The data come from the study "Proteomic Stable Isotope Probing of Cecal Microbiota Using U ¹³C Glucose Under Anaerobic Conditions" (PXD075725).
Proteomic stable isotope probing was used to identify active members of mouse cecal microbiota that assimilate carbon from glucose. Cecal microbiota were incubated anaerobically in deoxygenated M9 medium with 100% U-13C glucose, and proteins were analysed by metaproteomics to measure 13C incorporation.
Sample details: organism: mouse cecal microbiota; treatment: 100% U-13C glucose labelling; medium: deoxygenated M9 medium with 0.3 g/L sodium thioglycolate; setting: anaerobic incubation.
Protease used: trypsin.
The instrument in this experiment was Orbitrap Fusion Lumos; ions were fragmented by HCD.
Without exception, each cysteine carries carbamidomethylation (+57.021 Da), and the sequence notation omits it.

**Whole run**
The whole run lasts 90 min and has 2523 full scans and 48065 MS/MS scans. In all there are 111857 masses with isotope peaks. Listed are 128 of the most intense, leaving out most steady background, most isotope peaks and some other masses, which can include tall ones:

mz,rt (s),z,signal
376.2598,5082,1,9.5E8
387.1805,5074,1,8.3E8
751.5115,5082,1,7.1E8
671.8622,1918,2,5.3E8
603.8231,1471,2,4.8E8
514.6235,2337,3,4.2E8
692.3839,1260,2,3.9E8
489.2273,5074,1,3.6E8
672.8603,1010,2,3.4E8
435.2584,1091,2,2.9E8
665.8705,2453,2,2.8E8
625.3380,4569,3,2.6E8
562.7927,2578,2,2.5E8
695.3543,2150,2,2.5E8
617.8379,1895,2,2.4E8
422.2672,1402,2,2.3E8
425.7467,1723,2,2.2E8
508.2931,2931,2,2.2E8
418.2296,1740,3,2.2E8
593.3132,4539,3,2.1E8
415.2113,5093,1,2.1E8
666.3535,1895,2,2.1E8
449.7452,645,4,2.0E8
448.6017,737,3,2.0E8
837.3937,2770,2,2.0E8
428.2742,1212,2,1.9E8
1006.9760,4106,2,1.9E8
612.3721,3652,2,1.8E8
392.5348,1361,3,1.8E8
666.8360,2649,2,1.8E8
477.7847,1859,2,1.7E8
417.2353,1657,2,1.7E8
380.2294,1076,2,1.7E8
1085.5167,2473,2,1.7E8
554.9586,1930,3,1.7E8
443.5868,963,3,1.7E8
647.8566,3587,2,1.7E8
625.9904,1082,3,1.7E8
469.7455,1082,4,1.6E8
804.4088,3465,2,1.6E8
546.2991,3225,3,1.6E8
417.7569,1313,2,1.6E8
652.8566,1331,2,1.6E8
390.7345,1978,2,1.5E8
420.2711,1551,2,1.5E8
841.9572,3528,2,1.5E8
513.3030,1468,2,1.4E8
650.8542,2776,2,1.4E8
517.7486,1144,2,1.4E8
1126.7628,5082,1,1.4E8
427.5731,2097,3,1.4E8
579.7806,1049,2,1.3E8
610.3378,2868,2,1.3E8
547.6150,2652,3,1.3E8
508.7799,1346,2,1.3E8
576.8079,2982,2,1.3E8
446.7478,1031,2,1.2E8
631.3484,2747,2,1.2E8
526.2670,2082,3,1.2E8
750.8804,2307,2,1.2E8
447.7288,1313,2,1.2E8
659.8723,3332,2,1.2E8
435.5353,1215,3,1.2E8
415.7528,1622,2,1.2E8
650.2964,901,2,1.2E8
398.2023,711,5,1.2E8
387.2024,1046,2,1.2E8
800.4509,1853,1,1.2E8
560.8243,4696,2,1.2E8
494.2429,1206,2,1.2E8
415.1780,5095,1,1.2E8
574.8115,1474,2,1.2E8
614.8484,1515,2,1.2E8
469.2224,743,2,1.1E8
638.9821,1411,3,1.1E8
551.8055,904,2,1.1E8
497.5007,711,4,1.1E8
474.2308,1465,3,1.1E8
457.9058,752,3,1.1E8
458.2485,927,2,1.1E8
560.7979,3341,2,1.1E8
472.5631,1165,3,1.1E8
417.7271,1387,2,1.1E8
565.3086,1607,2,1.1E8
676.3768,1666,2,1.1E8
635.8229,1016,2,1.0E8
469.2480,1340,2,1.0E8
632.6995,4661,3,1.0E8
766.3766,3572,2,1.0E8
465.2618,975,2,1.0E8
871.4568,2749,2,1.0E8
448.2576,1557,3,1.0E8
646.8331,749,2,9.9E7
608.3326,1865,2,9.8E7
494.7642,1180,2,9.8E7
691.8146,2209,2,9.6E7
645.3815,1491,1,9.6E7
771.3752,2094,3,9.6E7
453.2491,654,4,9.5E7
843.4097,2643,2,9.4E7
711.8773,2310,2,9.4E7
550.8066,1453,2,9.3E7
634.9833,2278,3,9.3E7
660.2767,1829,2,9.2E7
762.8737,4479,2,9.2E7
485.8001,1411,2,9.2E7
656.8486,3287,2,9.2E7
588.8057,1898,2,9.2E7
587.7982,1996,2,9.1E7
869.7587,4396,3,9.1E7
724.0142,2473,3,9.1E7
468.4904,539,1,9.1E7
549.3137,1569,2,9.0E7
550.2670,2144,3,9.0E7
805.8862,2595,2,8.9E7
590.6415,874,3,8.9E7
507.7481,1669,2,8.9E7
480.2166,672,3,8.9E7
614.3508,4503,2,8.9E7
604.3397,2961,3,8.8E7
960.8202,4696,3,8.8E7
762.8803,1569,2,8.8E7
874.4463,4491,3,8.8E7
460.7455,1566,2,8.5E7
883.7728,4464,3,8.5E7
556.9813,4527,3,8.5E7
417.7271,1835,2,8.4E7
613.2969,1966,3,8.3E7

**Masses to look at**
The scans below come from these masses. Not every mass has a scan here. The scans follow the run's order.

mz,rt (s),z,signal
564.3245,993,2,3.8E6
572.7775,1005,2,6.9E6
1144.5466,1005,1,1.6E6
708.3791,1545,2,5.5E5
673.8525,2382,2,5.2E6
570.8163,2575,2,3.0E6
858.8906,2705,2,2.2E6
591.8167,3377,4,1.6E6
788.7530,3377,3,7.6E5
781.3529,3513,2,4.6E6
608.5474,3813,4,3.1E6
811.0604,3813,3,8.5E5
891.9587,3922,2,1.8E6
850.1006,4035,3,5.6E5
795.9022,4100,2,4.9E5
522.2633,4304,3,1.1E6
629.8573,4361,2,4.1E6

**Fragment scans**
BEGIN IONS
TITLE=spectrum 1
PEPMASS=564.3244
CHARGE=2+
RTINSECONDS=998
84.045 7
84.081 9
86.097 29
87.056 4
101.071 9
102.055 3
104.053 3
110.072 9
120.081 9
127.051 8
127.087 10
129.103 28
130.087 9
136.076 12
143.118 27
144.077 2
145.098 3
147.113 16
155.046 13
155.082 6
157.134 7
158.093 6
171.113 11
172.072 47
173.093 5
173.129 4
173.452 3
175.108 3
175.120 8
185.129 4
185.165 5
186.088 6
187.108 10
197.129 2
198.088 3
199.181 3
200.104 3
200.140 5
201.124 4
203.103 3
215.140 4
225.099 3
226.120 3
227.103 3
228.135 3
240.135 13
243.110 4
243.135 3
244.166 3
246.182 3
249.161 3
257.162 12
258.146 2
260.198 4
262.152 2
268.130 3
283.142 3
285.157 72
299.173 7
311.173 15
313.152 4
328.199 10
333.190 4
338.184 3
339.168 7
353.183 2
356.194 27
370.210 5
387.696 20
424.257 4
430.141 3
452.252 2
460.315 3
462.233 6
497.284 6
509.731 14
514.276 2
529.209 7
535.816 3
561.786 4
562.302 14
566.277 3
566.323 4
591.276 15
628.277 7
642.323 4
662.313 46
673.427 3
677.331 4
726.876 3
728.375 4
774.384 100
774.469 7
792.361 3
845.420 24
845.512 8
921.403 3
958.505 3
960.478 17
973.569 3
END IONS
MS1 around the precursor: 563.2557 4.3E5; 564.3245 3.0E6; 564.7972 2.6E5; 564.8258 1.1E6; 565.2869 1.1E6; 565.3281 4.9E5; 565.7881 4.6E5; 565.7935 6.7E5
Candidate: GPQATNVTVIK [fairly high, 90%]
Explained peaks: y1 147.113, y2 260.198, y4 460.315, y6 673.427, y7 774.469, y8 845.512, y9 973.569, y10^2+ 535.816, b2 155.082, b3 283.142, y1-H2O 129.103, y1-NH3 130.087, a2 127.087, imm. Q-NH3 84.045, imm. K-NH3 84.081, imm. L/I 86.097, imm. N 87.056, imm. Q 101.071

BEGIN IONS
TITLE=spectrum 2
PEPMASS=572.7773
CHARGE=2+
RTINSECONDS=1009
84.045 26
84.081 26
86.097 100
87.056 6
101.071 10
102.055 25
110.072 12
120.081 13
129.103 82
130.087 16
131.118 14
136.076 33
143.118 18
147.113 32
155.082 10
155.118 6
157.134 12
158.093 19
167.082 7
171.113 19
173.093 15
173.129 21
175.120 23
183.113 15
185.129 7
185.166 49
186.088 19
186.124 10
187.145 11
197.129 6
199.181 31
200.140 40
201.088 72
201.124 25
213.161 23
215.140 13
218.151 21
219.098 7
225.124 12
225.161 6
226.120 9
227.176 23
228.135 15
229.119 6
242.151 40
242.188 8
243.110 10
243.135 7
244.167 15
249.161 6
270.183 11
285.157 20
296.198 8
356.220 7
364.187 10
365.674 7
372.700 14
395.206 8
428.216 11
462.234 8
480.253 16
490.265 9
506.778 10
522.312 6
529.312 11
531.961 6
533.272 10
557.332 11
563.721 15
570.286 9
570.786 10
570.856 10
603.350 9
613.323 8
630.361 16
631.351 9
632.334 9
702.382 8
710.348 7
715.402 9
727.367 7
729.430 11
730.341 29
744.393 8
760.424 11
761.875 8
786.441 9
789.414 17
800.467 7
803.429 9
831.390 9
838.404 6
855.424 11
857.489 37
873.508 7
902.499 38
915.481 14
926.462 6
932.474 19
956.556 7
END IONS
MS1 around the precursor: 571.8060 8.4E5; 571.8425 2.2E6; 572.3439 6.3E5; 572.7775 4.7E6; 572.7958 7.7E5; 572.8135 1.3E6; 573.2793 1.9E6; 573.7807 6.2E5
Candidate: ILEEQNQAEA [high, 99%]
Explained peaks: y2 219.098, b2 227.176, b3 356.220, b5 613.323, b6 727.367, b7 855.424, b8 926.462, y2-H2O 201.088, b7-NH3 838.404, a2 199.181, imm. E-H2O 84.045, imm. L/I 86.097, imm. N 87.056, imm. Q 101.071, imm. E 102.055

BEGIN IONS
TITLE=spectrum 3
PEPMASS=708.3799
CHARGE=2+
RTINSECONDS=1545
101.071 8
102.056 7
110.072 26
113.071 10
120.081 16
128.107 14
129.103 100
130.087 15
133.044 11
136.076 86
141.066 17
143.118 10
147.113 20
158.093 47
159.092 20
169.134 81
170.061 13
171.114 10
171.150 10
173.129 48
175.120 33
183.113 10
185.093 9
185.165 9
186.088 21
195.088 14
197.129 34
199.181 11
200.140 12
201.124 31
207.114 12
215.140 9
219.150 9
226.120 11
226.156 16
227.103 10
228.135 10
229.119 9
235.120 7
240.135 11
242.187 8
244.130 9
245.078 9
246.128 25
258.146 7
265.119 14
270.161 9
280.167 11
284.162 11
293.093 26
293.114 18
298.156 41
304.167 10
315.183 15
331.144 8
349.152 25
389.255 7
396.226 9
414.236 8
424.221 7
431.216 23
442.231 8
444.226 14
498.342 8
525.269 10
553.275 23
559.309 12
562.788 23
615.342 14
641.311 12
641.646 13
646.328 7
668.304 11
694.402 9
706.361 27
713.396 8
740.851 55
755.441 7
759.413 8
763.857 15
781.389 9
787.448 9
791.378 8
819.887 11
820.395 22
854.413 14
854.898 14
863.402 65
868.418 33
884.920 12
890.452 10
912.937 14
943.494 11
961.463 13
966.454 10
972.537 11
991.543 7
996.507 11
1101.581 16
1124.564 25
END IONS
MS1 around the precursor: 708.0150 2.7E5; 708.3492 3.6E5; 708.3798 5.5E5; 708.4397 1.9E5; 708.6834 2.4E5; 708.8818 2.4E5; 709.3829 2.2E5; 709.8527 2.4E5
Candidate: WKEGAATLKPSID [medium, 70%]
Explained peaks: y4 431.216, y5 559.309, y10 972.537, y11 1101.581, y12^2+ 615.342, b2 315.183, b3 444.226, y2-H2O 229.119, b2-NH3 298.156, imm. E 102.056, imm. W 159.092

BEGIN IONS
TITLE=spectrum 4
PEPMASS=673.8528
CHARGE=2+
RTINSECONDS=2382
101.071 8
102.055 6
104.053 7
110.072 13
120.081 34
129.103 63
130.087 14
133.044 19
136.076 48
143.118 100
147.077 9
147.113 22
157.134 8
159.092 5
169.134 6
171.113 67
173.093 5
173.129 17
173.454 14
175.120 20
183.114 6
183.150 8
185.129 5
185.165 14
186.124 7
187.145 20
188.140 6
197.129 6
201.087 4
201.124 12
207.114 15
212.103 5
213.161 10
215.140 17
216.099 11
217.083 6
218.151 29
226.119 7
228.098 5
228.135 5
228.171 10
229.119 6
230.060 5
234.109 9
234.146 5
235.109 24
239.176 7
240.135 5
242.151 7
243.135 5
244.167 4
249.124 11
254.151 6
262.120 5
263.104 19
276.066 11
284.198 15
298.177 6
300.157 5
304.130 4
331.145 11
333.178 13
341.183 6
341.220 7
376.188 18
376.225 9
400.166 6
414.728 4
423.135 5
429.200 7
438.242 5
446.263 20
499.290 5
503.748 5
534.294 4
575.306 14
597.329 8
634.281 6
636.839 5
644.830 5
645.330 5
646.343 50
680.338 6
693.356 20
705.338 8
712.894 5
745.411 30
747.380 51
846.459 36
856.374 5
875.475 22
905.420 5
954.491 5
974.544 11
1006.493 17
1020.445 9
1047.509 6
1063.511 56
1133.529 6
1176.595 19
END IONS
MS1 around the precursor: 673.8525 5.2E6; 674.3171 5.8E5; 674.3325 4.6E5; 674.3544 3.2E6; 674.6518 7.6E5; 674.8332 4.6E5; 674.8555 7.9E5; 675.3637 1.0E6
Candidate: AVLGCTVAELDAK [high, 99%]
Explained peaks: y1 147.113, y2 218.151, y3 333.178, y4 446.263, y5 575.306, y6 646.343, y7 745.411, y8 846.459, y9 1006.493, y9^2+ 503.748, y10 1063.511, y11 1176.595, b2 171.113, b3 284.198, b4 341.220, y1-H2O 129.103, y1-NH3 130.087, y2-NH3 201.124, y8-H2O^2+ 414.728, a2 143.118, internal VAE 300.157, internal LGC 331.145, internal AELD 429.200, imm. E 102.055, imm. C(cam) 133.044

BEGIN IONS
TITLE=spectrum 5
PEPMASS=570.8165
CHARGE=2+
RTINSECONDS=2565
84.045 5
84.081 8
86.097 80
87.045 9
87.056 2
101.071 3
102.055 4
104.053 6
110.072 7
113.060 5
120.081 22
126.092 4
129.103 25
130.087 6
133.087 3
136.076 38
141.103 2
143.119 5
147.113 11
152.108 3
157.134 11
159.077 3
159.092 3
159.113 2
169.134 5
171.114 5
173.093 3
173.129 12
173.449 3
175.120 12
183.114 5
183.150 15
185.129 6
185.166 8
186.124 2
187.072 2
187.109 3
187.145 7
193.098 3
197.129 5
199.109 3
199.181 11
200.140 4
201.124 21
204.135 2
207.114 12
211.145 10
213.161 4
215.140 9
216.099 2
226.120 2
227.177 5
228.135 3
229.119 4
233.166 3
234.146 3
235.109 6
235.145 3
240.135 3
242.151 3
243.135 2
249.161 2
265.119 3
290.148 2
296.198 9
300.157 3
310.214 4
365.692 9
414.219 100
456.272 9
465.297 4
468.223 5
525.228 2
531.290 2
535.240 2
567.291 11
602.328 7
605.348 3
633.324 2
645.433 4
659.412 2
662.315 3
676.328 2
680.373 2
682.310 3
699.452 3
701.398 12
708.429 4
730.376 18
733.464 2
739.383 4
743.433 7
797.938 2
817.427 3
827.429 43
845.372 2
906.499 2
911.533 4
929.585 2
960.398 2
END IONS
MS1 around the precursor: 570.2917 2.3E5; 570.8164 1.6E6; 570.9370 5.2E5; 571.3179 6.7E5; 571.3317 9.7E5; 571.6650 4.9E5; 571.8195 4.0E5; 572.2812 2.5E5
Candidate: LSIPPLTEDR [high, 99%]
Explained peaks: y1 175.120, y2 290.148, y5 633.324, y6 730.376, y6^2+ 365.692, y7 827.429, y7^2+ 414.219, b2 201.124, b2-H2O 183.114, b3-H2O 296.198, a2 173.129, imm. E-H2O 84.045, imm. L/I 86.097, imm. E 102.055

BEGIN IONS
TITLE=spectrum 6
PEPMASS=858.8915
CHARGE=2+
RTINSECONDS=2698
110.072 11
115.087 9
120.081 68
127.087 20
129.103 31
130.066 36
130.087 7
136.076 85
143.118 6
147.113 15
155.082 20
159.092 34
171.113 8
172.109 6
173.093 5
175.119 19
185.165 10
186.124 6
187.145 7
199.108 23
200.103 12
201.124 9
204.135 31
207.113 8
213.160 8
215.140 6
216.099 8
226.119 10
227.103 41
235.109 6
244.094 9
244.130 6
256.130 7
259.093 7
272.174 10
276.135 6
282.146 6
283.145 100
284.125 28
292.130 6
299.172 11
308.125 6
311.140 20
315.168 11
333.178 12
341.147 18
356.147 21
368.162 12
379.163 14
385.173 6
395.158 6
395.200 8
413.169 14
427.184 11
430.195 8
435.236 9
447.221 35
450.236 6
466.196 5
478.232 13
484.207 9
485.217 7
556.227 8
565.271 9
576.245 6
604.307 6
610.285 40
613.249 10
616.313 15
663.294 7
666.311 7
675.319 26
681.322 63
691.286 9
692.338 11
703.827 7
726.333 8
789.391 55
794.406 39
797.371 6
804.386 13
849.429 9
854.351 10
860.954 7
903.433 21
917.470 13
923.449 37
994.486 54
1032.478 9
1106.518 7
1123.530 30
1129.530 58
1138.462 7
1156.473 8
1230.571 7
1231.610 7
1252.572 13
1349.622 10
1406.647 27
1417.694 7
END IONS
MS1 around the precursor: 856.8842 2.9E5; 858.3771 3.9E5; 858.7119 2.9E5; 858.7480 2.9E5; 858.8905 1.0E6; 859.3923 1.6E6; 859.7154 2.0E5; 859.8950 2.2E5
Candidate: FYGPEEAEIAYNEGK [high, 99%]
Explained peaks: y1 147.113, y2 204.135, y3 333.178, y4 447.221, y5 610.285, y6 681.322, y7 794.406, y8 923.449, y9 994.486, y10 1123.530, y11 1252.572, y12 1349.622, y12^2+ 675.319, y13 1406.647, y13^2+ 703.827, b2 311.140, b3 368.162, y1-H2O 129.103, y1-NH3 130.087, y2-H2O 186.124, y3-H2O 315.168, y4-NH3 430.195, y12-H2O^2+ 666.311, b5-H2O 576.245, a2 283.145, internal GP-CO 127.087, internal GP 155.082, internal PE-CO 199.108, internal AY-CO 207.113, internal NE-CO 216.099, internal PE 227.103, internal AY 235.109, internal NE 244.094, internal EE 259.093, internal GPE 284.125, internal PEE 356.147, internal GPEE 413.169, internal PEEA 427.184, internal PEEAE 556.227, imm. F 120.081, imm. Y 136.076
Apparently also in the isolation window: FQDYHYTNSWTPENPGAEYPR, 3+, precursor 858.04. Ions: y1 175.119, y2 272.174, b2 276.135, y3 435.236, b5 691.286, y6 692.338, y7 789.391, b6 854.351, y8 903.433, y9 1032.478, y10 1129.530, b9 1156.473, y11 1230.571

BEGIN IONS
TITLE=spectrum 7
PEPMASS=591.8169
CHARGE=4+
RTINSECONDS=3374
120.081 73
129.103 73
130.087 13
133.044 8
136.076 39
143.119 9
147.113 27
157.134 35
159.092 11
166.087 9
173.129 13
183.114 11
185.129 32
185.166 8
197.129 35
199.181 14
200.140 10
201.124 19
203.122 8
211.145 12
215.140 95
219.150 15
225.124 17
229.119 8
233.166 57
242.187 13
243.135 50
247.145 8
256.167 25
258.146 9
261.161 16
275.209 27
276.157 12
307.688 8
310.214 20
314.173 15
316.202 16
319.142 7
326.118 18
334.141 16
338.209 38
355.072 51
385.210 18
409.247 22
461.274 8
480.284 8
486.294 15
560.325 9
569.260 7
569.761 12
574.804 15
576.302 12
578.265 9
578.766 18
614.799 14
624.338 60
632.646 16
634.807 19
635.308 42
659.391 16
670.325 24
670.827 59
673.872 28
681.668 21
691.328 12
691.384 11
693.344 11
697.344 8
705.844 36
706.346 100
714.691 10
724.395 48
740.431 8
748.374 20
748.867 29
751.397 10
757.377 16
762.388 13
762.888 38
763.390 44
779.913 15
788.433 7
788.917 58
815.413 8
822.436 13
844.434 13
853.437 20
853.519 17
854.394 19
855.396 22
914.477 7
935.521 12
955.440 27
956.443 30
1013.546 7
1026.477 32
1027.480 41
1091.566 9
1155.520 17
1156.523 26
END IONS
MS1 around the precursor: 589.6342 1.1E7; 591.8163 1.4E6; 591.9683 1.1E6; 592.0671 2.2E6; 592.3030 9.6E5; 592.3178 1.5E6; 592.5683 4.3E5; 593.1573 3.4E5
Candidate: LKFGNVEETVVTREEFPLEK [high, 99%]
Explained peaks: y1 147.113, y2 276.157, y4 486.294, y9^2+ 574.804, y10^2+ 624.338, y11^2+ 673.872, y12^2+ 724.395, y13^2+ 788.917, y14^2+ 853.437, b2 242.187, b5 560.325, b6 659.391, b7 788.433, y1-H2O 129.103, y1-NH3 130.087, y2-H2O 258.146, y13-H2O^2+ 779.913, y14-H2O^2+ 844.434, imm. F 120.081

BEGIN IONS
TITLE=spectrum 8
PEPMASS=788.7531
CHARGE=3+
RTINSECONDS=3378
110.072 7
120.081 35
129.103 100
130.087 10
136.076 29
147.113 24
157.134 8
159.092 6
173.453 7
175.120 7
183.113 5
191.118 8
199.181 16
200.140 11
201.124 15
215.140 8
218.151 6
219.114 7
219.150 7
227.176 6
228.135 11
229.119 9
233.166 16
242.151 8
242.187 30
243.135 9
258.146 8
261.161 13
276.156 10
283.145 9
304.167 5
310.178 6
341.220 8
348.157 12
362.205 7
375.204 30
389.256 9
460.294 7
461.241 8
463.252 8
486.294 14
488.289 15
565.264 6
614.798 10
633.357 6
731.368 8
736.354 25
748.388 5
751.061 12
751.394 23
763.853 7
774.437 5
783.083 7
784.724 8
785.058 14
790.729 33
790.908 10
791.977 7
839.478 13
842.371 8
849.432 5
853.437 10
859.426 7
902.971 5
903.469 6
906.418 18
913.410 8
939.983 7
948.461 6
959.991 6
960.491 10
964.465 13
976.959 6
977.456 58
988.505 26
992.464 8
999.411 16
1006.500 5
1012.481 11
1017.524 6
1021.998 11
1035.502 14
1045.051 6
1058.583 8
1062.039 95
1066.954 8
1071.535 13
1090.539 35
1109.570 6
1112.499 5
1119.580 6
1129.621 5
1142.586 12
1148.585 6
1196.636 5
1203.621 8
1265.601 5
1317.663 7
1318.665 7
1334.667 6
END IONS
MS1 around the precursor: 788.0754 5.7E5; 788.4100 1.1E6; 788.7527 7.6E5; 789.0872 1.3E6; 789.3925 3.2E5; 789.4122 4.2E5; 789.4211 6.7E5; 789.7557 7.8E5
Same neutral mass as scan 7, in a different charge state and at about the same time. The peaks in common include that scan's b2, y1, y2, y4 and y14^2+.
Candidate: LKFGNVEETVVTREEFPLEK [high, 99%]
Explained peaks: y1 147.113, y2 276.156, y4 486.294, y5 633.357, y9 1148.585, y14^2+ 853.437, y15^2+ 902.971, y16^2+ 959.991, y18^2+ 1062.039, y19^3+ 751.061, b2 242.187, b3 389.256, b16^2+ 939.983, b17^2+ 988.505, b18^2+ 1045.051, b19^2+ 1109.570, y1-H2O 129.103, y1-NH3 130.087, y2-H2O 258.146, precursor-NH3^3+ 783.083, imm. F 120.081, y19^3+ isotope 751.394, y15^2+ isotope 903.469, y16^2+ isotope 960.491

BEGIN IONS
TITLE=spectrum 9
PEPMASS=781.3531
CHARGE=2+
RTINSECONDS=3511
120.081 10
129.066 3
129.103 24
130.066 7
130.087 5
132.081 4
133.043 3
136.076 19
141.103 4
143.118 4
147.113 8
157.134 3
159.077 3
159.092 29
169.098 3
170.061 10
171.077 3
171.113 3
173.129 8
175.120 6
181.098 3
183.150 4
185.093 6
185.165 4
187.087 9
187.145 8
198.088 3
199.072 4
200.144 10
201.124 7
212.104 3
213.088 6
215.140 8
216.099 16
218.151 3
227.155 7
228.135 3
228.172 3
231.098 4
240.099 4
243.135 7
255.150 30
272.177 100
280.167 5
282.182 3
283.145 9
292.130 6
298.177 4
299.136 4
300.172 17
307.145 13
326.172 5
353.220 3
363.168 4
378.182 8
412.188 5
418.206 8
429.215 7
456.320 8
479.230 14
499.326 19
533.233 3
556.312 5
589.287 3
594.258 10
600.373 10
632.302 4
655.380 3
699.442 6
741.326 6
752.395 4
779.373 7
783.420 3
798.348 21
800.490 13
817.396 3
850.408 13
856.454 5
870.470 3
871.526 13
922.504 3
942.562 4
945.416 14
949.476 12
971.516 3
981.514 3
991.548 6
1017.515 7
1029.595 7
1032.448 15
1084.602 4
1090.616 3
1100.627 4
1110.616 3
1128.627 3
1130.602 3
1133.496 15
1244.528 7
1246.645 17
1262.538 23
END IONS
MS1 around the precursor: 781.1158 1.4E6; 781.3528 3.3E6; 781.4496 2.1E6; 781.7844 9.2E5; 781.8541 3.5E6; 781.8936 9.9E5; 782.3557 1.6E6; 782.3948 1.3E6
Candidate: WIETSFGFDTACK [high, 99%]
Explained peaks: y1 147.113, y2 307.145, y3 378.182, y4 479.230, y5 594.258, y6 741.326, y7 798.348, y8 945.416, y9 1032.448, y10 1133.496, y11 1262.538, b2 300.172, b3 429.215, y1-H2O 129.103, y1-NH3 130.087, y11-H2O 1244.528, a2 272.177, internal SFG 292.130, imm. F 120.081, imm. C(cam) 133.043, imm. W 159.092
Apparently also in the isolation window: VKVGDGVIATSTLASAATVTPALAK, 3+, precursor 781.12. Ions: y2 218.151, b2 228.172, y5 499.326, b6 556.312, y6 600.373, b7 655.380, y7 699.442, y8 800.490, y9 871.526, y10 942.562, y11 1029.595, y12 1100.627, b12 1128.627

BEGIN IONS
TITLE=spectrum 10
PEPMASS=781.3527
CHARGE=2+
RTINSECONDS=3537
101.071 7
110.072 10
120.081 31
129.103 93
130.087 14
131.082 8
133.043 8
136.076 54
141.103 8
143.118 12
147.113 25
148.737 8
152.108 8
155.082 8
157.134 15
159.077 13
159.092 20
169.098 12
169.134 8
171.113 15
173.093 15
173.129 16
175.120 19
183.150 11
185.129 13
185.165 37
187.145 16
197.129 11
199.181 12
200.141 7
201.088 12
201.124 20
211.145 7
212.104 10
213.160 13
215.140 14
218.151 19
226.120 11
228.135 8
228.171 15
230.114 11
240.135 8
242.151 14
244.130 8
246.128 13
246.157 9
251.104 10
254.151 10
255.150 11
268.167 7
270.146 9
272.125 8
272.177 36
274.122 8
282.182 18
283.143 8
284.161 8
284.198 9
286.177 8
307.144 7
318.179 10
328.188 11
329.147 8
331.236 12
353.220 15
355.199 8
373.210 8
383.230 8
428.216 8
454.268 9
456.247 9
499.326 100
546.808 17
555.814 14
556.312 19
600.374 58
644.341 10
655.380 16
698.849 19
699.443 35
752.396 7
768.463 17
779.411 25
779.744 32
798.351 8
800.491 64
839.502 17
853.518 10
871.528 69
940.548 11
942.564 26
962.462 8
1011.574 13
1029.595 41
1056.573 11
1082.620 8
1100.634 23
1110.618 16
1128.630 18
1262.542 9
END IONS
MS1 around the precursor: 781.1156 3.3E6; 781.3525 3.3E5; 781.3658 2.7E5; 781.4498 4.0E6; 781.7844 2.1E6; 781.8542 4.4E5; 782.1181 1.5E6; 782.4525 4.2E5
Same precursor as scan 9 and at about the same time. Recurring here: that scan's y1, y2, y7 and y11.
Candidate: WIETSFGFDTACK [fairly high, 90%]
Explained peaks: y1 147.113, y2 307.144, y7 798.351, y11 1262.542, y1-H2O 129.103, y1-NH3 130.087, a2 272.177, imm. F 120.081, imm. C(cam) 133.043, imm. W 159.092
Apparently also in the isolation window: VKVGDGVIATSTLASAATVTPALAK, 3+, precursor 781.12. Ions: y2 218.151, b2 228.171, y3 331.236, y5 499.326, b6 556.312, y6 600.374, b7 655.380, y7 699.443, b8 768.463, y8 800.491, b9 839.502, y9 871.528, b10 940.548, y10 942.564, y11 1029.595, y12 1100.634, b12 1128.630

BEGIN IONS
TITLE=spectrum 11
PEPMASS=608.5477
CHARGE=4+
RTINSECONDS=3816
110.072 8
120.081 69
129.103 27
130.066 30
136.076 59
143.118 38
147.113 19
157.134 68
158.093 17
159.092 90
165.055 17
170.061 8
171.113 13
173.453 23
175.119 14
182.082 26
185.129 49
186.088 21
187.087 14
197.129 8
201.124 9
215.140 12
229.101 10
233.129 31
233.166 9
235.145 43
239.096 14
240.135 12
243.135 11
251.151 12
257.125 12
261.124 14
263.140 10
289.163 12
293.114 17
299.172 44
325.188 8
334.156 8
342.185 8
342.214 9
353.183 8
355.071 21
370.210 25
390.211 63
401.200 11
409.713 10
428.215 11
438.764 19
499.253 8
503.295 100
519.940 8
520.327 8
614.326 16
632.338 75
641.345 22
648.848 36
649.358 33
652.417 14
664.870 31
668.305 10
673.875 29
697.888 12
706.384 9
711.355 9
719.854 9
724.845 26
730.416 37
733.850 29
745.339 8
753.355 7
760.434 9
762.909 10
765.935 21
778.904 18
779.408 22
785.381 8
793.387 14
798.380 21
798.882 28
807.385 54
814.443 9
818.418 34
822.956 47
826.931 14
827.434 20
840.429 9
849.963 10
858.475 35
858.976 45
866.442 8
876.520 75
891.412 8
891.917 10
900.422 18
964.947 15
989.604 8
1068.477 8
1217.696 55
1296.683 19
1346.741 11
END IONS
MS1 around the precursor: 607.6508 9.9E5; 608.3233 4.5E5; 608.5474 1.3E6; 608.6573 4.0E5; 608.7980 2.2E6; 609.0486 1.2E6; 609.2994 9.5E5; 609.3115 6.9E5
Candidate: EKKDEDWHPTSIFWELTNR [high, 99%]
Explained peaks: y1 175.119, y2 289.163, y3 390.211, y4 503.295, y5 632.338, y6 818.418, y6^2+ 409.713, b6 745.339, b8 1068.477, b12^2+ 733.850, b13^2+ 807.385, b14^2+ 900.422, b15^2+ 964.947, y1-NH3 158.093, y5-H2O 614.326, y6-NH3^2+ 401.200, b2-H2O 240.135, b11-H2O^2+ 668.305, b12-H2O^2+ 724.845, b13-H2O^2+ 798.380, b14-H2O^2+ 891.412, b14-NH3^2+ 891.917, imm. H 110.072, imm. F 120.081, imm. W 159.092, b13-H2O^2+ isotope 798.882

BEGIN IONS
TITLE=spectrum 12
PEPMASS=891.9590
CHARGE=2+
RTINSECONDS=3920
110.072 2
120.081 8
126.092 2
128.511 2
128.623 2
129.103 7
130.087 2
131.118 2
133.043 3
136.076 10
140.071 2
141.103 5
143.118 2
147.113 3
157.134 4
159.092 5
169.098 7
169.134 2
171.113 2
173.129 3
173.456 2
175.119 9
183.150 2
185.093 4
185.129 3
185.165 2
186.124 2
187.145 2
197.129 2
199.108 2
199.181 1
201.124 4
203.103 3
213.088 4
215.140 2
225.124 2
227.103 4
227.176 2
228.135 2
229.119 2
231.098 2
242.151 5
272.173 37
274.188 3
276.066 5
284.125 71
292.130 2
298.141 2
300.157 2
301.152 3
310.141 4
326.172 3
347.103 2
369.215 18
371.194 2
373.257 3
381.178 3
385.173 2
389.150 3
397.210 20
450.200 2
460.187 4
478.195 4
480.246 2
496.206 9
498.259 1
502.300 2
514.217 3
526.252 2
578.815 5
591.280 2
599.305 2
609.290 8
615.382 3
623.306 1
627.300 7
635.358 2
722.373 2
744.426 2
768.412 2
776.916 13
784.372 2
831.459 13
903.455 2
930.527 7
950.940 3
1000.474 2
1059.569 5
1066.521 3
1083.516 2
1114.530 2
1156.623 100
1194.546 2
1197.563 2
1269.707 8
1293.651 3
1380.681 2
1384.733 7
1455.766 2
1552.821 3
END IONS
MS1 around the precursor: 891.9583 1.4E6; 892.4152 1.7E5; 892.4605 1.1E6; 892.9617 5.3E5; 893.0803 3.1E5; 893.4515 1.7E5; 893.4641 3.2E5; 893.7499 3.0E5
Candidate: ETPADLPEVSELEVVR [high, 99%]
Explained peaks: y1 175.119, y2 274.188, y3 373.257, y4 502.300, y5 615.382, y6 744.426, y7 831.459, y8 930.527, y9 1059.569, y10 1156.623, y10^2+ 578.815, y11 1269.707, y11^2+ 635.358, y12 1384.733, y13 1455.766, y14 1552.821, y14^2+ 776.916, b2 231.098, b5 514.217, b6 627.300, b2-H2O 213.088, b3-H2O 310.141, b4-H2O 381.178, b5-H2O 496.206, b6-H2O 609.290, a2 203.103, a3 300.157, a6 599.305, internal PA-CO 141.103, internal PA 169.098, internal TP-CO 171.113, internal TP 199.108, internal DL-CO 201.124, internal PE 227.103, internal DL 229.119, internal PAD 284.125, internal DLP 326.172, internal TPAD 385.173, internal PADL 397.210, internal PADLPE 623.306

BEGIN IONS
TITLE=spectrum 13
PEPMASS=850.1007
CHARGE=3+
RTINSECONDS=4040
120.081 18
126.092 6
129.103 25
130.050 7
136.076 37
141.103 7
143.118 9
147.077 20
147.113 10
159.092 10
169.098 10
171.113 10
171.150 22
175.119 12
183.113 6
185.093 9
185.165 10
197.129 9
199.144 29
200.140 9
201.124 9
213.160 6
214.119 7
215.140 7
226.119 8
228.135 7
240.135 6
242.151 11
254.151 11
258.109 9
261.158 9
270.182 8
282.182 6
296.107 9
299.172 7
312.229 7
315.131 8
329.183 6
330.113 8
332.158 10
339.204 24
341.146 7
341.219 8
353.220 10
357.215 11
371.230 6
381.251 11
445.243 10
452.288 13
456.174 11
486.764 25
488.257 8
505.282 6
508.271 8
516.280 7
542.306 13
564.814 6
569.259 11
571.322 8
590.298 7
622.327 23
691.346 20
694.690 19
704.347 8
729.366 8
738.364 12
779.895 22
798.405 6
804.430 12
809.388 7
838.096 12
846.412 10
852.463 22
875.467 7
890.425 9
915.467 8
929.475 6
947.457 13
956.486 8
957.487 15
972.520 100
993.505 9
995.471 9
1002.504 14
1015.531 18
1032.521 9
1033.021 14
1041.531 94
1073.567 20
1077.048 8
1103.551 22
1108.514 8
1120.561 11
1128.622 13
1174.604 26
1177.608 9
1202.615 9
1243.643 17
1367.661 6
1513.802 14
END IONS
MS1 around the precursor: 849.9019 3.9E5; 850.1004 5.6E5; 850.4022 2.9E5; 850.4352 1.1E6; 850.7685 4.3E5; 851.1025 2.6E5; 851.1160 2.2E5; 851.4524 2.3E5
Candidate: AAVSGRPGGVYIDMTTPALGEIMNK [high, 99%]
Explained peaks: y1 147.113, y2 261.158, y4 505.282, y6 691.346, y7 804.430, y8 875.467, y9 972.520, y9^2+ 486.764, y10 1073.567, b3 242.151, b4 329.183, b6 542.306, b10 852.463, b11 1015.531, b11^2+ 508.271, b12 1128.622, b12^2+ 564.814, b13 1243.643, b13^2+ 622.327, b15^2+ 738.364, b19^2+ 929.475, y1-H2O 129.103, y4-NH3 488.257, b15-H2O^2+ 729.366, b16-H2O^2+ 779.895, internal GGV 214.119, internal PAL 282.182, internal PALG 339.204, imm. Y 136.076

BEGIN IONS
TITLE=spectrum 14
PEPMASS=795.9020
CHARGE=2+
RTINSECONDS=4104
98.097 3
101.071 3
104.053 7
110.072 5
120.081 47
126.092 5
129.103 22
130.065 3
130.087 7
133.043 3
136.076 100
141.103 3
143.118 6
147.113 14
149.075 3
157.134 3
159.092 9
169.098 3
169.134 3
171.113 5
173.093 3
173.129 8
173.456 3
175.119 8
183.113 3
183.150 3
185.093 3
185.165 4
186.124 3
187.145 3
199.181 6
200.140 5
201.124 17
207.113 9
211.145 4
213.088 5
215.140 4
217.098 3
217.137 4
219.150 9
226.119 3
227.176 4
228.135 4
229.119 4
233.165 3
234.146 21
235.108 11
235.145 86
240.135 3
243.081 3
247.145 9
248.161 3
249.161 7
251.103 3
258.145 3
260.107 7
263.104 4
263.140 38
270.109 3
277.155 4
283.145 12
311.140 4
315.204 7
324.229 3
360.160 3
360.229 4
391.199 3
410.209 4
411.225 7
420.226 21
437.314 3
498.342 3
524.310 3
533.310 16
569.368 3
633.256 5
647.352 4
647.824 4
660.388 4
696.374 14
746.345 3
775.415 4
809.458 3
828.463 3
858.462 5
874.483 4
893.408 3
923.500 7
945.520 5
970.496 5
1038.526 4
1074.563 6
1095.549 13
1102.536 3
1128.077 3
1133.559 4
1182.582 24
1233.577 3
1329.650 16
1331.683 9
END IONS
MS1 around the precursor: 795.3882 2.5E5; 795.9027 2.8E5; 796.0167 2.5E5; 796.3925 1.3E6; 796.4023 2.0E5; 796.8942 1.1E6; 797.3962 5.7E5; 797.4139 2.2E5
Candidate: MQSGIEAVDLLVCR [fairly high, 90%]
Explained peaks: y1 175.119, y5 660.388, y6 775.415, y7 874.483, y8 945.520, y9 1074.563, b2 260.107, b2-NH3 243.081, imm. Q 101.071, imm. M 104.053, imm. C(cam) 133.043

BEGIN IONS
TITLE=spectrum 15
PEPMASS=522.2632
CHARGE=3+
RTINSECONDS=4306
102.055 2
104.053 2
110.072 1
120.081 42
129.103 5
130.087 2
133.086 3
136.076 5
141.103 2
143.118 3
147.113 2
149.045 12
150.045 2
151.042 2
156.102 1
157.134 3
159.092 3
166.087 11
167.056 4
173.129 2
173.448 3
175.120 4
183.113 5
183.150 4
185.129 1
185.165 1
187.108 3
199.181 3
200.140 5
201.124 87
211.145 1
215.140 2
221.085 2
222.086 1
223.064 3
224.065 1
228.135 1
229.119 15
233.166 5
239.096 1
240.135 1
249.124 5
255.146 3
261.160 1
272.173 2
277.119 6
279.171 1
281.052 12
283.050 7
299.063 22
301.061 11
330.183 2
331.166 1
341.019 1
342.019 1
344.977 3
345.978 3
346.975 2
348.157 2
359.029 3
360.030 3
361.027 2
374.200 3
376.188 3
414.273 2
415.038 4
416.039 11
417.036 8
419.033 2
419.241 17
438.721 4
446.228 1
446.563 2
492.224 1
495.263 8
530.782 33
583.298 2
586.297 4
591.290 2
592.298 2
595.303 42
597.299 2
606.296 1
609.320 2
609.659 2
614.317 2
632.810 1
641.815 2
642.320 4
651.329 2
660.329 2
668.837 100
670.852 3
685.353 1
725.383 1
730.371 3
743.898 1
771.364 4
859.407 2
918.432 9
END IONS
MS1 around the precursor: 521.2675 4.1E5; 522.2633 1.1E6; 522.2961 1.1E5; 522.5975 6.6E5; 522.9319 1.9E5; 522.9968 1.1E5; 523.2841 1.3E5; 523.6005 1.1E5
Candidate: DLFEAIERGDFPR [high, 99%]
Explained peaks: y1 175.120, y2 272.173, y3 419.241, y5 591.290, y6^2+ 374.200, y7^2+ 438.721, y8^2+ 495.263, y9^2+ 530.782, y10^2+ 595.303, y11^2+ 668.837, y11^3+ 446.228, y12^2+ 725.383, b2 229.119, b3 376.188, y2-NH3 255.146, y6-NH3 730.371, y7-NH3 859.407, y10-H2O^2+ 586.297, y11-NH3^2+ 660.329, a2 201.124, internal AI-CO 157.134, internal AI 185.129, internal LF-CO 233.166, internal FE-CO 249.124, internal LF 261.160, internal FE 277.119, internal FEA 348.157, imm. E 102.055, imm. F 120.081, y11^3+ isotope 446.563

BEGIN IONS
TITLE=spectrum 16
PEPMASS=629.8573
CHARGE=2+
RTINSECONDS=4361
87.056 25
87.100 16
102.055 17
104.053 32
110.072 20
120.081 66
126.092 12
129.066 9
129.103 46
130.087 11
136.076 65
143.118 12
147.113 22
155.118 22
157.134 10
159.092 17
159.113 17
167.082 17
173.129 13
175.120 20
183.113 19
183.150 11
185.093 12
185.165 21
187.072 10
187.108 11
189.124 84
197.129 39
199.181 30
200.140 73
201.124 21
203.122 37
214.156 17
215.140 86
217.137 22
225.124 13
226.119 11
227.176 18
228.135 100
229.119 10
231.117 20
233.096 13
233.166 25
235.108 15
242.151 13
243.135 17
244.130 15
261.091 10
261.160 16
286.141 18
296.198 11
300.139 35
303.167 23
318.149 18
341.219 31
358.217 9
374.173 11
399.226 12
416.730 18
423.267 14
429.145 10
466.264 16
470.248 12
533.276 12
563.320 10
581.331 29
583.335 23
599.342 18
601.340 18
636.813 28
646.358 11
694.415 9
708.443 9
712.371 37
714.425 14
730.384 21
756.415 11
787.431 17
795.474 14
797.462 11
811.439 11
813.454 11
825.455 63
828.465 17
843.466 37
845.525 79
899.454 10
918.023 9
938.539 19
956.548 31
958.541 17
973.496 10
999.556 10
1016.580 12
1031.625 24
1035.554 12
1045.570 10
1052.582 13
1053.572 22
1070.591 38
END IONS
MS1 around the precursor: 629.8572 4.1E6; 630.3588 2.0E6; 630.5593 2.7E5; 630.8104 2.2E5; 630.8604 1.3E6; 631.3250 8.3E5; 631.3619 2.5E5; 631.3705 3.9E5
Candidate: EIDKLMLLNLG [high, 99%]
Explained peaks: y2 189.124, y3 303.167, y9 1016.580, b2 243.135, b5 599.342, b6 730.384, b7 843.466, b8 956.548, b9 1070.591, y3-NH3 286.141, y4-NH3 399.226, y9-NH3 999.556, b2-H2O 225.124, b5-H2O 581.331, b6-H2O 712.371, b7-H2O 825.455, b8-H2O 938.539, b9-H2O 1052.582, b9-NH3 1053.572, b10-H2O^2+ 583.335, a1 102.055, a2 215.140, internal LLN 341.219, internal LML 358.217, imm. N 87.056, imm. M 104.053

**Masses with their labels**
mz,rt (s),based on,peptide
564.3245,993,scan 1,GPQATNVTVIK
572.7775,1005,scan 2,ILEEQNQAEA
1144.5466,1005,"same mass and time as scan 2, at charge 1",ILEEQNQAEA
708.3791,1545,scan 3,WKEGAATLKPSID (uncertain)
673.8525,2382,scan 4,AVLGCTVAELDAK
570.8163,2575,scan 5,LSIPPLTEDR
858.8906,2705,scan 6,FYGPEEAEIAYNEGK
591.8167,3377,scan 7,LKFGNVEETVVTREEFPLEK
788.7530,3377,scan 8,LKFGNVEETVVTREEFPLEK
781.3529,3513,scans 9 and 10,WIETSFGFDTACK
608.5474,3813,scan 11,EKKDEDWHPTSIFWELTNR
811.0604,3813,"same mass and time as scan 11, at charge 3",EKKDEDWHPTSIFWELTNR
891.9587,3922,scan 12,ETPADLPEVSELEVVR
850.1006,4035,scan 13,AAVSGRPGGVYIDMTTPALGEIMNK
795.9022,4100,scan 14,MQSGIEAVDLLVCR
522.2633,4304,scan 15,DLFEAIERGDFPR
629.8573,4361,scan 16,EIDKLMLLNLG